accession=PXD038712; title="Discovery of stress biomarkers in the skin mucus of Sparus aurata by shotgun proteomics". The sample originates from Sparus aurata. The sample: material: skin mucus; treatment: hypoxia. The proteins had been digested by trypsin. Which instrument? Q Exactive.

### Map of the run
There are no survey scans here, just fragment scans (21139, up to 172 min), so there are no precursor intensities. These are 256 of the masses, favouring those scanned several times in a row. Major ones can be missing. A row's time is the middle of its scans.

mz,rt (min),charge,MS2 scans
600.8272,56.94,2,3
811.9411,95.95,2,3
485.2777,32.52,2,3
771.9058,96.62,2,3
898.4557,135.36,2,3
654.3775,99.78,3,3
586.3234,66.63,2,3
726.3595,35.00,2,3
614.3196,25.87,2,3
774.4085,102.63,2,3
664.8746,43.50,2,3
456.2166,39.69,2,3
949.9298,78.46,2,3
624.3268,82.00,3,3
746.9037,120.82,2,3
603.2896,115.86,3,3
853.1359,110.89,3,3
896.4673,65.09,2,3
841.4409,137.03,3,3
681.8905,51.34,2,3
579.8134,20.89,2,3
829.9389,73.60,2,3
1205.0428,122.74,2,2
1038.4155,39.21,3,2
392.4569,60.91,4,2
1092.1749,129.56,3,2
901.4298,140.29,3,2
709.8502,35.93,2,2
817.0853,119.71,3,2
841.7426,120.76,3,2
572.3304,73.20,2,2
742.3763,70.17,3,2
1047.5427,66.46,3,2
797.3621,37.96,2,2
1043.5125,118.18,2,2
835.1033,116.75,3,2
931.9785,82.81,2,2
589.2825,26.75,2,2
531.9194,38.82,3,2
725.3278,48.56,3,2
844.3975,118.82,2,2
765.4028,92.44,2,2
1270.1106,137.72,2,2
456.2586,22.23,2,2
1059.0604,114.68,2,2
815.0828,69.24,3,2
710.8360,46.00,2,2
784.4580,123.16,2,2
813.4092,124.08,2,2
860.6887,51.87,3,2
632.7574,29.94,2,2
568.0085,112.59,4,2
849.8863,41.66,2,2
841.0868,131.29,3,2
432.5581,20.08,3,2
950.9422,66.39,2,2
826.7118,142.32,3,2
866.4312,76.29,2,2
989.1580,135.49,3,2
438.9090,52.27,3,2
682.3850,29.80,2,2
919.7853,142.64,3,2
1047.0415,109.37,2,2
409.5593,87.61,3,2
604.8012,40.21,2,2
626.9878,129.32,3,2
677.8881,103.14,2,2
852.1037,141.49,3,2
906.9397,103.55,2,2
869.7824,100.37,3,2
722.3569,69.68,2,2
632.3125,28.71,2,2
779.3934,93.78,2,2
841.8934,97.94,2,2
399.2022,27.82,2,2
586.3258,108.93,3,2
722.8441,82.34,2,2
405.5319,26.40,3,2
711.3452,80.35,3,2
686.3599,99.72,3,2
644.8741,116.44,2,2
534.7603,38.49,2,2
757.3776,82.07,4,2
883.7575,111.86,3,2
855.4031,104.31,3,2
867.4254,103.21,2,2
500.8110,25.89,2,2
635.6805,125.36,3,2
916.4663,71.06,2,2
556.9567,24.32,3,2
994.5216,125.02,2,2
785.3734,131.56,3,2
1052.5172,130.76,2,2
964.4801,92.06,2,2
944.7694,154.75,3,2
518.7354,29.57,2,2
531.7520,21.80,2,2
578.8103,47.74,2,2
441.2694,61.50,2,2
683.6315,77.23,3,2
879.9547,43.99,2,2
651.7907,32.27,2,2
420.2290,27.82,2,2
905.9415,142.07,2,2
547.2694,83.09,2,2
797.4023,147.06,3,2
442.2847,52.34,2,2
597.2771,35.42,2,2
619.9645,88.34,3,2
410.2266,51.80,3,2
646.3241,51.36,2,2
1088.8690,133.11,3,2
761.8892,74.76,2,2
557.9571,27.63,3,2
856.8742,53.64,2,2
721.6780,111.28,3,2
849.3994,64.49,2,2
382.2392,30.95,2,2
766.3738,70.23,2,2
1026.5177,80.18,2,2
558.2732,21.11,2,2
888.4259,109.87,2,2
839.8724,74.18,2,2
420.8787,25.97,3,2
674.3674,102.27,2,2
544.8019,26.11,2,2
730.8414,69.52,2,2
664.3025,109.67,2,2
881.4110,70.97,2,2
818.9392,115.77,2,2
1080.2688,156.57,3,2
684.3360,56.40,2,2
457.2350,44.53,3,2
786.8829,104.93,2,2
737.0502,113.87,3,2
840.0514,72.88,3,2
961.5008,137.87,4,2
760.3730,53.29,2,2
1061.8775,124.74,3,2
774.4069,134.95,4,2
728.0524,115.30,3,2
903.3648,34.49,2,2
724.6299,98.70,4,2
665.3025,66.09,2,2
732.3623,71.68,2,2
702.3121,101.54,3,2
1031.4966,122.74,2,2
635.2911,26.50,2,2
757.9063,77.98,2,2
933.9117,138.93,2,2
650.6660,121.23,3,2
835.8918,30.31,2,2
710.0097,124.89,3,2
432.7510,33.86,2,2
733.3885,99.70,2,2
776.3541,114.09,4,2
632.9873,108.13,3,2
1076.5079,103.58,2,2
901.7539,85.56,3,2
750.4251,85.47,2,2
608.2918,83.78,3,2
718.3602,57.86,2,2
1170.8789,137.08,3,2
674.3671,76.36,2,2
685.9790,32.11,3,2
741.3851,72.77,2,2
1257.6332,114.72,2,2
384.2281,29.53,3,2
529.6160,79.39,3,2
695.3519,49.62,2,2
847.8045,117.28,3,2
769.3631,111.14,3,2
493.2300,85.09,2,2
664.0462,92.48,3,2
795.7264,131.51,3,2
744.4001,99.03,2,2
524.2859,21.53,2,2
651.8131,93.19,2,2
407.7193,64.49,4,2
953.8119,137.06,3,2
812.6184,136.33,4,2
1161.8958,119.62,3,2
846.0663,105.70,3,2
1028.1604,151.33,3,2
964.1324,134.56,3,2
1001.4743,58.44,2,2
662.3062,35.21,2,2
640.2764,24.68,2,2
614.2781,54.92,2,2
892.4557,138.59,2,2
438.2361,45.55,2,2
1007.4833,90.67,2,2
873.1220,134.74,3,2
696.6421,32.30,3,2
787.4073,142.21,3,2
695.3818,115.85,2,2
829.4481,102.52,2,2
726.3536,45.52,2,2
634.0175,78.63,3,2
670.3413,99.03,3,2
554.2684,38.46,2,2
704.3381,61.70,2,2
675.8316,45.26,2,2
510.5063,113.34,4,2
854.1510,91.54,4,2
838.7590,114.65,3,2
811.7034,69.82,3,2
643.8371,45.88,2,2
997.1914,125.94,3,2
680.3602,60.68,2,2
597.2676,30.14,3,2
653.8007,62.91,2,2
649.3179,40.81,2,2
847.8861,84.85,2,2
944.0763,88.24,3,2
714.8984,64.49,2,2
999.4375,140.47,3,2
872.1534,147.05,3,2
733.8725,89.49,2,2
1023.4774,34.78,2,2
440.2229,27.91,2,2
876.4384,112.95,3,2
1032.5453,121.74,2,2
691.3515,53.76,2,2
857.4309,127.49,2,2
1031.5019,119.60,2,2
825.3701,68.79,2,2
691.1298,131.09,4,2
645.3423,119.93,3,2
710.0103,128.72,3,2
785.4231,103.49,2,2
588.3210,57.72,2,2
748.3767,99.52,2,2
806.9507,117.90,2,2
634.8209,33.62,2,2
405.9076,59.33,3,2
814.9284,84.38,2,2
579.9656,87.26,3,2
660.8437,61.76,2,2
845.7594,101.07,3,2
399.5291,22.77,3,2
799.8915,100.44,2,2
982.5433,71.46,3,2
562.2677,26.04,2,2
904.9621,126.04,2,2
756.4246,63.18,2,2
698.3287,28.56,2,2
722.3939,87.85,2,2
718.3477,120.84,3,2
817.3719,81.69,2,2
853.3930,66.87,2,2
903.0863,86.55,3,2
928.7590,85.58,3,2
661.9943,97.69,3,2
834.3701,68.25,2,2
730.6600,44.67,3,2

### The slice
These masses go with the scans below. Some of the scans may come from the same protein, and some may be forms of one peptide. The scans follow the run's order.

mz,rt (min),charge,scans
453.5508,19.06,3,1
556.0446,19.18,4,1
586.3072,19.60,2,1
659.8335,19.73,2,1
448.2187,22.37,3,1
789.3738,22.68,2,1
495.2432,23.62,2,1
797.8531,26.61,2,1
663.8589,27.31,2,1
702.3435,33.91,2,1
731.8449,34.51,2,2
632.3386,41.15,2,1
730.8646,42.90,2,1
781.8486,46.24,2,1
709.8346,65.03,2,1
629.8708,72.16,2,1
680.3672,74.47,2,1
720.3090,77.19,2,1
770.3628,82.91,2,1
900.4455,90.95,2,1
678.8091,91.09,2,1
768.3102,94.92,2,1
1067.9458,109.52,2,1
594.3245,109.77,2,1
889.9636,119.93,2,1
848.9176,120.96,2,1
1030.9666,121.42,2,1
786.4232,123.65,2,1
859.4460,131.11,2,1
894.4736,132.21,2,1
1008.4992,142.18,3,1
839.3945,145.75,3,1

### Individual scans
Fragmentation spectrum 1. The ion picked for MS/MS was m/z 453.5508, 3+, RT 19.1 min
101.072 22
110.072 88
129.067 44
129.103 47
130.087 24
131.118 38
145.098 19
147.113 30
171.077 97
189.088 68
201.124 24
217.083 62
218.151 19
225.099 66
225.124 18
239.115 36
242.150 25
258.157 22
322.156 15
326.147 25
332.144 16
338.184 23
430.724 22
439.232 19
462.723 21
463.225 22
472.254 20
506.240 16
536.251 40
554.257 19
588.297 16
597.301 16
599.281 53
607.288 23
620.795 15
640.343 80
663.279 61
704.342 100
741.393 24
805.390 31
Fragment ions: 110.07 immonium H; 129.10 y1-H2O; 130.09 y1-NH3; 147.11 y1; 189.09 a2; 201.12 y2-NH3; 217.08 b2; 218.15 y2; 225.10 SH internal; 239.12 HT internal; 326.15 SHT internal; 338.18 LSH internal; 439.23 LSHT internal; 462.72 y9-H2O 2+; 463.23 y9-H2O 2+ isotope; 472.25 y5-CH4SO; 506.24 y10-H2O 2+; 536.25 y5; 554.26 b5; 607.29 y6; 640.34 y7-CH4SO; 704.34 y7; 741.39 y8-CH4SO; 805.39 y8
Interpretation: TDLSHTPANGM[Oxidation]AK
How sure: 99%
From: E1 ubiquitin-activating enzyme (uba1, A0A671UQN0)

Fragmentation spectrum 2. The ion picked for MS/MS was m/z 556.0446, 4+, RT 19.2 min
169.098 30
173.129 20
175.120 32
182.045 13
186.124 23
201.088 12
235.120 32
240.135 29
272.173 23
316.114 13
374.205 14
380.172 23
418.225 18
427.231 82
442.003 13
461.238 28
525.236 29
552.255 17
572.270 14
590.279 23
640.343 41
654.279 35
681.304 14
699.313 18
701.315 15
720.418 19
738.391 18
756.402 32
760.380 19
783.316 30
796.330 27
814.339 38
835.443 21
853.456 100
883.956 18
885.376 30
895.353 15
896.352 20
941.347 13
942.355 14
Fragment ions: -
Interpretation: no peptide assigned

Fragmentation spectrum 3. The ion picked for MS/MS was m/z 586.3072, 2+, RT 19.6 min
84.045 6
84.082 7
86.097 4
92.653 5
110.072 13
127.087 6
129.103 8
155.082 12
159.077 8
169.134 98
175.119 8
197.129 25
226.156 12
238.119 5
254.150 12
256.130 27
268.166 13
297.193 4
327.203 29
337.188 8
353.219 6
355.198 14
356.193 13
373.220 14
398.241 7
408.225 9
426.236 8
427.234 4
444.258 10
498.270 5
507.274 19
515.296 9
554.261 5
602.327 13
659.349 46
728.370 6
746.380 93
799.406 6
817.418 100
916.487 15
Fragment ions: 127.09 GP-CO internal; 155.08 GP internal; 159.08 b2; 169.13 PV-CO internal; 175.12 y1; 197.13 PV internal; 238.12 b3-H2O; 254.15 GPV internal; 256.13 b3; 268.17 PVA internal; 327.20 a4; 337.19 b4-H2O; 355.20 b4; 356.19 y3-NH3; 373.22 y3; 398.24 a5; 408.23 b5-H2O; 426.24 b5; 427.23 y4-NH3; 444.26 y4; 498.27 y5-NH3; 507.27 y11 2+; 515.30 y5; 602.33 y6; 659.35 y7; 746.38 y8; 817.42 y9; 916.49 y10
Interpretation: TGPVASGSAAPTR
How sure: 99%
From: Adenylyl cyclase-associated protein (CAP1, A0A671U7N5)

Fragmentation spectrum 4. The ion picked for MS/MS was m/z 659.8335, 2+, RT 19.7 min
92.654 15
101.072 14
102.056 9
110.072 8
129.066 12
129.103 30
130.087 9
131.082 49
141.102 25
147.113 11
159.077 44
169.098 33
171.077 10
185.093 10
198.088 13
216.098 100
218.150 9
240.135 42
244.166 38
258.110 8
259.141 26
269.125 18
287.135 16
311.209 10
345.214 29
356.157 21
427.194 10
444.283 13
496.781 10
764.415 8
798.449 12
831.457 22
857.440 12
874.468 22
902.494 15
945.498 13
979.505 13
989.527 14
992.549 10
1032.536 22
Fragment ions: 101.07 AG-CO internal; 129.07 AG internal; 129.10 y1-H2O; 130.09 y1-NH3; 131.08 a2; 147.11 y1; 159.08 b2; 198.09 b3-H2O; 216.10 b3; 244.17 y2; 259.14 a4; 269.13 b4-H2O; 287.14 b4; 345.21 y3; 356.16 b5-H2O; 427.19 b6-H2O; 444.28 y4; 857.44 y8-NH3; 874.47 y8; 945.50 y9; 1032.54 y10
Interpretation: SAGASAGTDR[Deamidated]VTPK
How sure: 90%
From: PYD and CARD domain containing (LOC115567534, A0A671Y314)

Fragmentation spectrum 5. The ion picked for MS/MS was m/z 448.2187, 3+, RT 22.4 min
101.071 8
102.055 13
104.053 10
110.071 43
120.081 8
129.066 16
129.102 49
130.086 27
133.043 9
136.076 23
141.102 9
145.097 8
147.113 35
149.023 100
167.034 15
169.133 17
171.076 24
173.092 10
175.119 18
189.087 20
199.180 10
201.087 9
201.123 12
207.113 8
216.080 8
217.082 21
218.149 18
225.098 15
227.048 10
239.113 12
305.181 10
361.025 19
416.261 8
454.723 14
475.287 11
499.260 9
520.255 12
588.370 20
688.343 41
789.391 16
Against scan 1, the neutral mass is about 16.00 Da lighter. The peaks in common include that scan's b2, y1 and y2. Shifted by that mass: scan 1's y5 to 520.26, y7 to 688.34, y8 to 789.39.
Fragment ions: 104.05 immonium M; 110.07 immonium H; 129.10 y1-H2O; 130.09 y1-NH3; 147.11 y1; 189.09 a2; 201.12 y2-NH3; 217.08 b2; 218.15 y2; 454.72 y9-H2O 2+; 520.26 y5; 688.34 y7; 789.39 y8
Interpretation: TDLSHTPANGMAK
How sure: 99%
From: E1 ubiquitin-activating enzyme (uba1, A0A671UQN0)

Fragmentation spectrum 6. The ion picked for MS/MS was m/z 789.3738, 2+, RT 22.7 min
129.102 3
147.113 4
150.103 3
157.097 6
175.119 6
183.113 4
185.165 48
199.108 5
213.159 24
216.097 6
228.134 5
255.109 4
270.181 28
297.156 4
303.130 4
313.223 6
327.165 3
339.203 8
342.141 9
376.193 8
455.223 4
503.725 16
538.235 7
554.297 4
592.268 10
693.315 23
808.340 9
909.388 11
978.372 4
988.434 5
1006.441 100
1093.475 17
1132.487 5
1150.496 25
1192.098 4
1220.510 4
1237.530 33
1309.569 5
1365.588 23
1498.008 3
Fragment ions: 129.10 VG-CO internal; 157.10 VG internal; 175.12 y1; 185.17 a2; 199.11 PT internal; 213.16 b2; 216.10 GAS internal; 228.13 VGA internal; 270.18 b3; 303.13 ASGS internal; 376.19 y3; 503.73 y9 2+; 538.24 y10-H2O 2+; 554.30 b7-H2O; 592.27 y5; 693.32 y6; 808.34 y7; 909.39 y8; 988.43 y9-H2O; 1006.44 y9; 1093.48 y10; 1132.49 y11-H2O; 1150.50 y11; 1220.51 y12-NH3; 1237.53 y12; 1365.59 y14
Interpretation: LVGASGSPTDTSENSR
How sure: 99%
From: Gasdermin Eb (GSDME, A0A671UVK0)

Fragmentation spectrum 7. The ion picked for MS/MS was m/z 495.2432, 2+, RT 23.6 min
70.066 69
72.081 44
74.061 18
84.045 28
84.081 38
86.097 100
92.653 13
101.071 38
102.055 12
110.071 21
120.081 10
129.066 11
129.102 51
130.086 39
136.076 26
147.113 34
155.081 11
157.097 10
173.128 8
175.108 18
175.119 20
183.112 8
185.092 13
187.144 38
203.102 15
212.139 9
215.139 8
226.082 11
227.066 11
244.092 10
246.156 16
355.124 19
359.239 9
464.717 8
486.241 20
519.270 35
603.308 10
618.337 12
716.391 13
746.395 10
Fragment ions: 72.08 immonium V; 84.05 immonium Q-NH3; 86.10 immonium L/I; 101.07 a1; 175.12 y1; 226.08 b2-H2O; 227.07 b2-NH3; 244.09 b2; 246.16 y2; 355.12 b3-NH3; 359.24 y3; 486.24 prec-H2O 2+; 519.27 y4; 618.34 y5; 746.40 y6
Interpretation: QDQVC[Carbamidomethyl]IAR
How sure: 95%
From: G1 to S phase transition 1, like (gspt1l, A0A671V5N6)

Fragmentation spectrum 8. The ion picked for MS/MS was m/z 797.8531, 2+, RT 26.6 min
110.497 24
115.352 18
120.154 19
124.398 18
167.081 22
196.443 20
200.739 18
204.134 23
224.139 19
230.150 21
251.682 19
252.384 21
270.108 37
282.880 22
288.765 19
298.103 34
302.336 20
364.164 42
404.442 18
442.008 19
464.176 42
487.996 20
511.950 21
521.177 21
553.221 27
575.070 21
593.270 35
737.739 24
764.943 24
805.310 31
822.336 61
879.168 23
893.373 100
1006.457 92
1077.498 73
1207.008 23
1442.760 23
Fragment ions: 204.13 y2; 298.10 b3-H2O; 364.16 y3; 593.27 y5; 805.31 y7-NH3; 822.34 y7; 893.37 y8; 1006.46 y9; 1077.50 y10
Interpretation: EGETTALANDTQC[Carbamidomethyl]GK
How sure: 99%
From: Cartilage acidic protein 1a (CRTAC-2, A1XIL8)

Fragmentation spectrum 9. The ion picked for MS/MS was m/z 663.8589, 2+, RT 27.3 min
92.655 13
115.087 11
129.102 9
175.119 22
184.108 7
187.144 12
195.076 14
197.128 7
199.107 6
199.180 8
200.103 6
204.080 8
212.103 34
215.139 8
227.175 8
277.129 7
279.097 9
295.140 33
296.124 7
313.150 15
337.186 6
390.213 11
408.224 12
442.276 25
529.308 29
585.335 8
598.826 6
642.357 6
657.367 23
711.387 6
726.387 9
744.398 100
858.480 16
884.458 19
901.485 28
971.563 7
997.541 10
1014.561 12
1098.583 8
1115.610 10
Fragment ions: 175.12 y1; 184.11 a2; 187.14 TL-CO internal; 195.08 b2-NH3; 197.13 TL-H2O internal; 199.11 PT internal; 212.10 b2; 215.14 TL internal; 295.14 b3-H2O; 296.12 b3-NH3; 313.15 b3; 408.22 b4-H2O; 442.28 y4; 529.31 y5; 657.37 y6; 726.39 y7-H2O; 744.40 y7; 884.46 y8-NH3; 901.49 y8; 997.54 y9-NH3; 1014.56 y9; 1098.58 y10-NH3; 1115.61 y10
Interpretation: NPTLR[Deamidated]SQSPAVR
How sure: 90%
From: Adenylyl cyclase-associated protein (CAP1, A0A671U7N5)

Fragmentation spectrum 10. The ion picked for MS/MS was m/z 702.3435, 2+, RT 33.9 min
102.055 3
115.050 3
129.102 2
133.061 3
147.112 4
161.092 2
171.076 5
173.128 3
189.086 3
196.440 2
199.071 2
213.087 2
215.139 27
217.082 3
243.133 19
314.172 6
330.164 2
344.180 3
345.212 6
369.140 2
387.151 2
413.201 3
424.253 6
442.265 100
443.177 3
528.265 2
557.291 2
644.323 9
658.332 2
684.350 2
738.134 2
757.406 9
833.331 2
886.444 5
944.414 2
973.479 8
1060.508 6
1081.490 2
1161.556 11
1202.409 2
Fragment ions: 102.06 immonium E; 129.10 y1-H2O; 147.11 y1; 161.09 TS-CO internal; 171.08 TS-H2O internal; 189.09 TS internal; 199.07 SE-H2O internal; 213.09 DP internal; 215.14 a2; 217.08 SE internal; 243.13 b2; 330.16 SEL internal; 344.18 b3; 345.21 y3; 413.20 b4-H2O; 424.25 y4-H2O; 442.27 y4; 557.29 y5; 644.32 y6; 757.41 y7; 886.44 y8; 944.41 b9-H2O; 973.48 y9; 1060.51 y10; 1161.56 y11
Interpretation: LETSSELSDPPTK
How sure: 90%
From: Protein FAM111A-like (LOC115594854, A0A671VMC5)

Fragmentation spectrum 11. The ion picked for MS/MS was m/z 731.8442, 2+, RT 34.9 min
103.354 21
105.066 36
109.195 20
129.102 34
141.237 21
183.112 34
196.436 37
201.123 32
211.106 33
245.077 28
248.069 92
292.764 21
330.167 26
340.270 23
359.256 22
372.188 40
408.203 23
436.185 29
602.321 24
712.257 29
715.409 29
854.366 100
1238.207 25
Fragment ions: -
Interpretation: no peptide assigned

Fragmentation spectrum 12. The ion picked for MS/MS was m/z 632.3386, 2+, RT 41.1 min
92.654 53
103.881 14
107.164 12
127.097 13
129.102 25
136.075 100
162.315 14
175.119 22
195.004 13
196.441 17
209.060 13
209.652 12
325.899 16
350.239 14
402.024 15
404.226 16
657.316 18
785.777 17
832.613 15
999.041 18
Fragment ions: -
Interpretation: no confident match

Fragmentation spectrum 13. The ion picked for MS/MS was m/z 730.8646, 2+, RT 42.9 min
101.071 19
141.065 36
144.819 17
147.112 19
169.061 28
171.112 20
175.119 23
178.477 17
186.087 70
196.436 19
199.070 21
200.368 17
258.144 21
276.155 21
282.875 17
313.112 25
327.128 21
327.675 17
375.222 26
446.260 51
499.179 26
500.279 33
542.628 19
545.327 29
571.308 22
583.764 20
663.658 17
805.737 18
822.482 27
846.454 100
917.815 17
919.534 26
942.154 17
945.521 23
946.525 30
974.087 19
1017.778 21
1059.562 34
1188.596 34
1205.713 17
Fragment ions: 147.11 y1; 169.06 b2-NH3; 171.11 VA internal; 186.09 b2; 258.14 y2-H2O; 276.16 y2; 375.22 y3; 446.26 y4; 499.18 b5-NH3; 545.33 y5; 846.45 y8; 945.52 y9; 1059.56 y10; 1188.60 y11
Interpretation: ANSENVDSVVAVEK
How sure: 99%
From: G1 to S phase transition 1, like (gspt1l, A0A671V5N6)

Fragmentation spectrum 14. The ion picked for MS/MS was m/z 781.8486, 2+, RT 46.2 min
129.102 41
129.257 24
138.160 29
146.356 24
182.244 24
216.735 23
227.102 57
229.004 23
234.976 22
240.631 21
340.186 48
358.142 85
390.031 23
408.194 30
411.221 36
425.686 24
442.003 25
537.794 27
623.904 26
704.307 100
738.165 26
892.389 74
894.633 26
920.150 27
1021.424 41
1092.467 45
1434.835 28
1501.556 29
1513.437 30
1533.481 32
Fragment ions: 129.10 y1-H2O; 340.19 PEL internal; 358.14 b3; 411.22 PELA internal; 704.31 y6; 892.39 y8; 1021.42 y9; 1092.47 y10
Interpretation: MPELAESTPEEDSK
How sure: 90%
From: Macrophage-capping protein (CAPG, A0A671VU84)

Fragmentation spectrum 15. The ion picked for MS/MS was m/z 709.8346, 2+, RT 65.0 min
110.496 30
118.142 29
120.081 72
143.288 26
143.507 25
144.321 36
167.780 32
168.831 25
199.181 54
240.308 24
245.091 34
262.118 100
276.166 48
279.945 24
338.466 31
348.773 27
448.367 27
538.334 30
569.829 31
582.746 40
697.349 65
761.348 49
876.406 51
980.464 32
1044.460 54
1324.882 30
Fragment ions: 120.08 immonium F; 245.09 b2-NH3; 262.12 b2; 697.35 y7-CH4SO; 761.35 y7; 980.46 y10-CH4SO; 1044.46 y10
Interpretation: FNLPGEPPESM[Oxidation]GK
How sure: 90%
From: Rab GDP dissociation inhibitor (GDI2, A0A671WSN2)

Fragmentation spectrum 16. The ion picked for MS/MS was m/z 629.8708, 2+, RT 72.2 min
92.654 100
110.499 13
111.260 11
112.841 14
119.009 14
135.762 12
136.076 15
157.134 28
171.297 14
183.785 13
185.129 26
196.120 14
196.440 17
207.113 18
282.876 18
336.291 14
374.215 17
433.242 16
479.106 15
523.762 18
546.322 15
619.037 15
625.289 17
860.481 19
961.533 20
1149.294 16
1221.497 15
Fragment ions: 157.13 a2; 185.13 b2; 433.24 y4; 546.32 y5; 860.48 y8; 961.53 y9
Interpretation: LALTTNVLQSAK
How sure: 90%
From: Coatomer subunit zeta (COPZ2, A0A671U233)

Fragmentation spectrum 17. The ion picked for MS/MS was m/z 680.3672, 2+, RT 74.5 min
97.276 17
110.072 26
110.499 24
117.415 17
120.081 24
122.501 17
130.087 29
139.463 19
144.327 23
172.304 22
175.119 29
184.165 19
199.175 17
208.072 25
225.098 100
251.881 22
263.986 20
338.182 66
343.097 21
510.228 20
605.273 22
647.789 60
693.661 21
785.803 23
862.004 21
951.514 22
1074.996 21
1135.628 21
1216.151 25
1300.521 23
Fragment ions: 110.07 immonium H; 120.08 immonium F; 130.09 y1-NH3; 225.10 b2; 338.18 b3; 951.51 y8; 1135.63 y10
Interpretation: SHLATQFTDLVK
How sure: 90%
From: Protein FAM111A-like (LOC115594854, A0A671VMC5)

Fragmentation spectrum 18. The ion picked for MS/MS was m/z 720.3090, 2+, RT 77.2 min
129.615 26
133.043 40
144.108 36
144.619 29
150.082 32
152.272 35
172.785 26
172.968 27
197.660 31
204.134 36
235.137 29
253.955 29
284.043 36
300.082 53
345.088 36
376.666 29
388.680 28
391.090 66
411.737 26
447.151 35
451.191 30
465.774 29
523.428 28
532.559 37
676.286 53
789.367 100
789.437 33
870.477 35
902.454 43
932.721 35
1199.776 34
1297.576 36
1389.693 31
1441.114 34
Fragment ions: 133.04 immonium C(cam); 204.13 y2; 391.09 b3; 676.29 y7; 789.37 y8; 902.45 y9
Interpretation: DDC[Carbamidomethyl]FILDNGAN[Deamidated]GK
How sure: 70%
Next best: DDC[Carbamidomethyl]FILDN[Deamidated]GANGK (confidence 20%)
From: Macrophage-capping protein (CAPG, A0A671VU84)

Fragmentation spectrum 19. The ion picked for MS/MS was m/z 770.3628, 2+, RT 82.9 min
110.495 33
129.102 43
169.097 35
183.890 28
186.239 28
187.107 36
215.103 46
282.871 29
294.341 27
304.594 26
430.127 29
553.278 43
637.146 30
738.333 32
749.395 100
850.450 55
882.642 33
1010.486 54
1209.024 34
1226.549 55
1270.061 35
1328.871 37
Fragment ions: 129.10 y1-H2O; 187.11 a2; 215.10 b2; 553.28 y5; 749.40 y7; 850.45 y8; 1010.49 y9; 1226.55 y11
Interpretation: VDVSEC[Carbamidomethyl]TPVFAGMK
How sure: 90%
From: Vitellogenin domain-containing protein (apobb.1, A0A671W5I3)

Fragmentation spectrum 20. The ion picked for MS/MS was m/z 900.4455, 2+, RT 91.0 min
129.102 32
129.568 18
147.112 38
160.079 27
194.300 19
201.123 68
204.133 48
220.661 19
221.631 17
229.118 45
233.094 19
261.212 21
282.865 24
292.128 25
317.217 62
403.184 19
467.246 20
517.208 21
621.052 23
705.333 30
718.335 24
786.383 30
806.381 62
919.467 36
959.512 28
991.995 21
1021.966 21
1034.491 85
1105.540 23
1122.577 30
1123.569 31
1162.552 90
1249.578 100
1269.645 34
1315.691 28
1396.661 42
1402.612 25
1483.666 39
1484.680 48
Fragment ions: 129.10 y1-H2O; 147.11 y1; 201.12 a2; 204.13 y2; 229.12 b2; 317.22 y3; 403.18 b4; 786.38 y13 2+; 959.51 y8; 1105.54 y9-NH3; 1122.58 y9; 1269.65 y10; 1483.67 b12; 1484.68 b12 isotope
Interpretation: DLSSQFYLREEDLGK
How sure: 99%
From: E1 ubiquitin-activating enzyme (uba1, A0A671UQN0)

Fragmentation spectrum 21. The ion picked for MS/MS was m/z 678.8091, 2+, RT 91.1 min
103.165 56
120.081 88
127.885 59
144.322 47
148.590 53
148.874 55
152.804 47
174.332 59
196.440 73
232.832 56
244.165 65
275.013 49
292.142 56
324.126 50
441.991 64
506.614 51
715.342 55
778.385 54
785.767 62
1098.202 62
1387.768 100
Fragment ions: -
Interpretation: unidentified

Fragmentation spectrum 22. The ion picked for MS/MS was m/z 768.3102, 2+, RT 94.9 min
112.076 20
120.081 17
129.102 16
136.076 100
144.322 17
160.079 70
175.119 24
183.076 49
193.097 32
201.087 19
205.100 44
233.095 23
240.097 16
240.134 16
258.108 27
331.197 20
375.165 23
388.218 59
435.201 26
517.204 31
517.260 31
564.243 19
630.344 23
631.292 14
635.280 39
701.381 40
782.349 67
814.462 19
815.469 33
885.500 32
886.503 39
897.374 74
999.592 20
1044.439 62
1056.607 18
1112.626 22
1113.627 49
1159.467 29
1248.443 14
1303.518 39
Fragment ions: 120.08 immonium F; 175.12 y1; 205.10 a2; 233.10 b2; 435.20 y3; 564.24 y4; 635.28 y5; 782.35 y6; 897.37 y7; 1044.44 y8; 1159.47 y9; 1303.52 y11
Interpretation: MTGSDFDFAEMER
How sure: 99%
From: Rab GDP dissociation inhibitor (GDI2, A0A671WSN2)
Apparently also in the isolation window: EAGYGGLALAIEGPSK (2+), giving 201.09 b2; 258.11 b3; 331.20 y3; 388.22 y4; 517.26 y5; 630.34 y6; 701.38 y7; 814.46 y8; 885.50 y9; 1112.63 y12

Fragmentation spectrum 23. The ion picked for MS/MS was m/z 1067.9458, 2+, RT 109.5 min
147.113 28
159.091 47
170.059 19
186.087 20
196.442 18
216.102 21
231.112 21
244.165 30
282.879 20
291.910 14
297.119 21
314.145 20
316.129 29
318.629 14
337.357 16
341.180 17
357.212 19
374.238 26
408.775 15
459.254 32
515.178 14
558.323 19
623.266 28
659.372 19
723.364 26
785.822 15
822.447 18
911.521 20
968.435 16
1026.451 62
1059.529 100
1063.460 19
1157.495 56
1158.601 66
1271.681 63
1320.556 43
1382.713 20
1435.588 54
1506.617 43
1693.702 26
Fragment ions: 147.11 y1; 159.09 immonium W; 314.15 QGQ internal; 316.13 b2; 357.21 y3-NH3; 374.24 y3; 723.36 y6; 1026.45 y9; 1157.50 y10; 1320.56 y11; 1435.59 y12; 1506.62 y13
Interpretation: WEQGQADYMGMDSFDNIK
How sure: 99%
From: glycogenin glucosyltransferase (GYG1, A0A671XNK9)

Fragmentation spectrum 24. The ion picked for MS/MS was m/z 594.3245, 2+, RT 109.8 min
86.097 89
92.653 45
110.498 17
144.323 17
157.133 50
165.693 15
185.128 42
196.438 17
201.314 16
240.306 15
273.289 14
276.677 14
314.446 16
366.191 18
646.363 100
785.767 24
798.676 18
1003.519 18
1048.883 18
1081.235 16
Fragment ions: -
Interpretation: not identified

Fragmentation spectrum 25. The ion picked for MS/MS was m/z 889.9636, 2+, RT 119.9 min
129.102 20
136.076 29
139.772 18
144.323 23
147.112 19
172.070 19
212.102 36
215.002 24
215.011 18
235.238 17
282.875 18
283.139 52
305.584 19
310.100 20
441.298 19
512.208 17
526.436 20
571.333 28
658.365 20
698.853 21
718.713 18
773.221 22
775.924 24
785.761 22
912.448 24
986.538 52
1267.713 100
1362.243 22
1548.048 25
Fragment ions: 283.14 PNA internal; 310.10 b3-NH3; 512.21 b5; 571.33 y4; 658.37 y5; 986.54 y8; 1267.71 y11
Interpretation: NDPNAPALSQLSPWIR
How sure: 90%
From: Deoxyribodipyrimidine photo-lyase (cpdp, A0A671ULS9)

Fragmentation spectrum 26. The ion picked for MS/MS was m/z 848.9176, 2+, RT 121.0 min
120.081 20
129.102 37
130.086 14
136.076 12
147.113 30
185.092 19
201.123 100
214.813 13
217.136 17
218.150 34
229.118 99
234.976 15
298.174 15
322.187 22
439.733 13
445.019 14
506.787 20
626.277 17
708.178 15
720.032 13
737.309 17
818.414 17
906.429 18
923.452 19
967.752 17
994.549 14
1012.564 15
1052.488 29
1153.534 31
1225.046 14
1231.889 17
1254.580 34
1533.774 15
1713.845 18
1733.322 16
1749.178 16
Fragment ions: 120.08 immonium F; 129.10 y1-H2O; 130.09 y1-NH3; 147.11 y1; 201.12 a2; 218.15 y2; 229.12 b2; 923.45 y8; 1052.49 y9; 1153.53 y10; 1254.58 y11
Interpretation: DILTTTEQTFDVDAK
How sure: 99%
From: Vitellogenin domain-containing protein (apobb.1, A0A671W5I3)

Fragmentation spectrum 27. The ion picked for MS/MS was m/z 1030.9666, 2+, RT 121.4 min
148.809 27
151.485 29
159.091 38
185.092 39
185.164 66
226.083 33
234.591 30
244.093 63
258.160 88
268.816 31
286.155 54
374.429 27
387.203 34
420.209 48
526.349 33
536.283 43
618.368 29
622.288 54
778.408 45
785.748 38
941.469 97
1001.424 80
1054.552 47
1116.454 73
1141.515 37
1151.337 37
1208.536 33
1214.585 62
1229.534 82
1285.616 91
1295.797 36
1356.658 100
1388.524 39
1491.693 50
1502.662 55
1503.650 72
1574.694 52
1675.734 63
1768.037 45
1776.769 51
Fragment ions: 159.09 immonium W; 258.16 a2; 286.16 b2; 387.20 b3; 420.21 y4; 622.29 y6; 1001.42 y9; 1116.45 y10; 1229.53 y11; 1502.66 y13
Interpretation: WVTTAC[Carbamidomethyl]LLDYDTMASADK
How sure: 90%
From: Splicing factor 3B subunit 3 (SF3B3, A0A671VBP0)
Apparently also in the isolation window: VLNESYAAC[Carbamidomethyl]LYLENQFK (2+), giving 536.28 y4; 778.41 y6; 941.47 y7; 1054.55 y8; 1214.59 y9; 1285.62 y10; 1356.66 y11

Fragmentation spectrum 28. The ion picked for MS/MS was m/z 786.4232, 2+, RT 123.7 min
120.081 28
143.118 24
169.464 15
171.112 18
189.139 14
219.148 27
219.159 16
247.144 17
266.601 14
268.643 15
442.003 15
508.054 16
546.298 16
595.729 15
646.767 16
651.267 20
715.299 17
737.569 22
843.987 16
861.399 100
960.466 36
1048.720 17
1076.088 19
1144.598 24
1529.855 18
Fragment ions: 143.12 a2; 171.11 b2; 651.27 y5; 715.30 PLMEED internal; 861.40 y7; 960.47 y8
Interpretation: GIVSALAVPLMEEDK
How sure: 90%
From: Vitellogenin domain-containing protein (apobb.1, A0A671W5I3)

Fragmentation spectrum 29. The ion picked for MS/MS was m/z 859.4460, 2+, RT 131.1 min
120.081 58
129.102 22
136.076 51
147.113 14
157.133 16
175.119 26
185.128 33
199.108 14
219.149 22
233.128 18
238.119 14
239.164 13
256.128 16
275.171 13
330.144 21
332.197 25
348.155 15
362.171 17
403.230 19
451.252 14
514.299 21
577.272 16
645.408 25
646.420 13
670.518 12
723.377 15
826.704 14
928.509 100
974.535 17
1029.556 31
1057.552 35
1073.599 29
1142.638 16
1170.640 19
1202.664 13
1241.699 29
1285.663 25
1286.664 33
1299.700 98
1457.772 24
Fragment ions: 136.08 immonium Y; 175.12 y1; 233.13 a2; 238.12 PSA-H2O internal; 256.13 PSA internal; 330.14 b3-H2O; 348.16 b3; 645.41 y5; 974.54 y8; 1073.60 y9; 1202.66 y10; 1299.70 y11; 1457.77 y13
Interpretation: YPSAPEVDVDMLIIR
How sure: 99%
From: Vitellogenin domain-containing protein (apobb.1, A0A671W5I3)
Apparently also in the isolation window: AIFVDLEPTVIDEVR (2+), giving 185.13 b2; 332.20 b3; 403.23 y3; 928.51 y8; 1057.55 y9; 1170.64 y10; 1285.66 y11

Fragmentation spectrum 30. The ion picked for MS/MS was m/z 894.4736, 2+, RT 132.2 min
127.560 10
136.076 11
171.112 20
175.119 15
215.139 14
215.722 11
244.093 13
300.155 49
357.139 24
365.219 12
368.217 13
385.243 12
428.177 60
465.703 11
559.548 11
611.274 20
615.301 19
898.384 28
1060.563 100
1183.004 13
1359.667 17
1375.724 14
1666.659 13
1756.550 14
Fragment ions: 171.11 b2; 244.09 EN internal; 300.16 b3; 365.22 y3; 615.30 b6; 1060.56 y9; 1375.72 y12
Interpretation: LGEISDIPLENLEFAK
How sure: 90%
From: Ubiquitin carboxyl-terminal hydrolase 47 (USP47, A0A671XKK5)

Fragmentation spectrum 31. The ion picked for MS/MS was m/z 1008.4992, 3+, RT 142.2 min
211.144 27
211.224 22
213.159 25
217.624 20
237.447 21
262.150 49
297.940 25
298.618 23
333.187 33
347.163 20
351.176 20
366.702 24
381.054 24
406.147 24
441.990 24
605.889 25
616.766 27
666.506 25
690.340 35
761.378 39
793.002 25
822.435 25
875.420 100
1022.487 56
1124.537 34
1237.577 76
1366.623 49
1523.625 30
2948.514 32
Fragment ions: 211.14 PL internal; 262.15 y2; 333.19 y3; 690.34 y6; 761.38 y7; 875.42 y8; 1022.49 y9; 1237.58 y11; 1366.62 y12
Interpretation: DGVTTTGTTTLQSPLALENTFNAELDASR
How sure: 90%
From: Vitellogenin domain-containing protein (apobb.1, A0A671W5I3)

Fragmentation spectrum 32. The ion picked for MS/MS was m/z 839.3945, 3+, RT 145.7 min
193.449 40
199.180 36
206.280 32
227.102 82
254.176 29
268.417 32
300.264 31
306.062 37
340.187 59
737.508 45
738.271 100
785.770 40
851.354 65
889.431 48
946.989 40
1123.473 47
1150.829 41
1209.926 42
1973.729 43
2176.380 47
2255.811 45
Fragment ions: 199.18 a2; 340.19 IPE internal; 738.27 y7; 851.35 y8; 1123.47 y11
Interpretation: LIPEIYSVAEFMGSQLGDC[Carbamidomethyl]SGDK
How sure: 60%
Next best: something unlisted (confidence 40%)
From: Vitellogenin domain-containing protein (apobb.1, A0A671W5I3), if the peptide is right

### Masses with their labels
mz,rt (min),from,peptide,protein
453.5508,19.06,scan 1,TDLSHTPANGM[Oxidation]AK,uba1
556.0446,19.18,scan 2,not assigned,-
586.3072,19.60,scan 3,TGPVASGSAAPTR,CAP1
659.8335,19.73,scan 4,SAGASAGTDR[Deamidated]VTPK,PYD and CARD domain containing (A0A671Y314)
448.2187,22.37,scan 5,TDLSHTPANGMAK,uba1
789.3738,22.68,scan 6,LVGASGSPTDTSENSR,GSDME
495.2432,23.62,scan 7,QDQVC[Carbamidomethyl]IAR,gspt1l
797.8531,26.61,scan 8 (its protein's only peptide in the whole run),EGETTALANDTQC[Carbamidomethyl]GK,CRTAC-2 (rests on one peptide)
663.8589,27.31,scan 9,NPTLR[Deamidated]SQSPAVR,CAP1
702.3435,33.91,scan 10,LETSSELSDPPTK,Protein FAM111A-like (A0A671VMC5)
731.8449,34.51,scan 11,not assigned,-
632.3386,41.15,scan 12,not assigned,-
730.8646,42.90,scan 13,ANSENVDSVVAVEK,gspt1l
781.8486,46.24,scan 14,MPELAESTPEEDSK,CAPG
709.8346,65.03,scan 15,FNLPGEPPESM[Oxidation]GK,GDI2
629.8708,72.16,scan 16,LALTTNVLQSAK,COPZ2
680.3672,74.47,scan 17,SHLATQFTDLVK,Protein FAM111A-like (A0A671VMC5)
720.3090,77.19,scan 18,DDC[Carbamidomethyl]FILDNGAN[Deamidated]GK (site uncertain),CAPG
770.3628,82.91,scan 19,VDVSEC[Carbamidomethyl]TPVFAGMK,apobb.1
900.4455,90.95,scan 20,DLSSQFYLREEDLGK,uba1
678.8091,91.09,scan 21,not assigned,-
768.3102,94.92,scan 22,MTGSDFDFAEMER,GDI2
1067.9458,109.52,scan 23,WEQGQADYMGMDSFDNIK,GYG1
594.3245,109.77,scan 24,not assigned,-
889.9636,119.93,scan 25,NDPNAPALSQLSPWIR,cpdp
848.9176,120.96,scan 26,DILTTTEQTFDVDAK,apobb.1
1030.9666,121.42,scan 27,WVTTAC[Carbamidomethyl]LLDYDTMASADK,SF3B3
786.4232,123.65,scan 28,GIVSALAVPLMEEDK,apobb.1
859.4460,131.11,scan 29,YPSAPEVDVDMLIIR,apobb.1
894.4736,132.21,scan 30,LGEISDIPLENLEFAK,USP47
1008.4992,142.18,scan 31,DGVTTTGTTTLQSPLALENTFNAELDASR,apobb.1
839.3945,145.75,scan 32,LIPEIYSVAEFMGSQLGDC[Carbamidomethyl]SGDK (uncertain),"apobb.1, if the peptide is right"

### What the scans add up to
- Scans 1, 5 and 20: 2 peptides of E1 ubiquitin-activating enzyme (uba1, A0A671UQN0). These scans cover residues 64-76 and 144-158 of its 1090 residues.
- Scans 3 and 9: 2 peptides of Adenylyl cyclase-associated protein (CAP1, A0A671U7N5). These scans cover residues 210-222 and 286-297 of its 477 residues.
- Scans 7 and 13: 2 peptides of G1 to S phase transition 1, like (gspt1l, A0A671V5N6). These scans cover residues 56-69 and 526-533 of its 576 residues.
- Scans 10 and 17: 2 peptides of Protein FAM111A-like (LOC115594854, A0A671VMC5). These scans cover residues 32-44 and 324-335 of its 691 residues.
- Scans 14 and 18: 2 peptides of Macrophage-capping protein (CAPG, A0A671VU84). These scans cover residues 241-254 and 292-304 of its 361 residues.
- Scans 15 and 22: 2 peptides of Rab GDP dissociation inhibitor (GDI2, A0A671WSN2). These scans cover residues 56-68 and 424-436 of its 446 residues.
- Scans 19, 26, 28, 29 and 31: 5 peptides of Vitellogenin domain-containing protein (apobb.1, A0A671W5I3). These scans cover residues 135-149, 921-934, 1568-1596, 2949-2963 and 3433-3447 of its 3765 residues. Scan 32 may belong here too.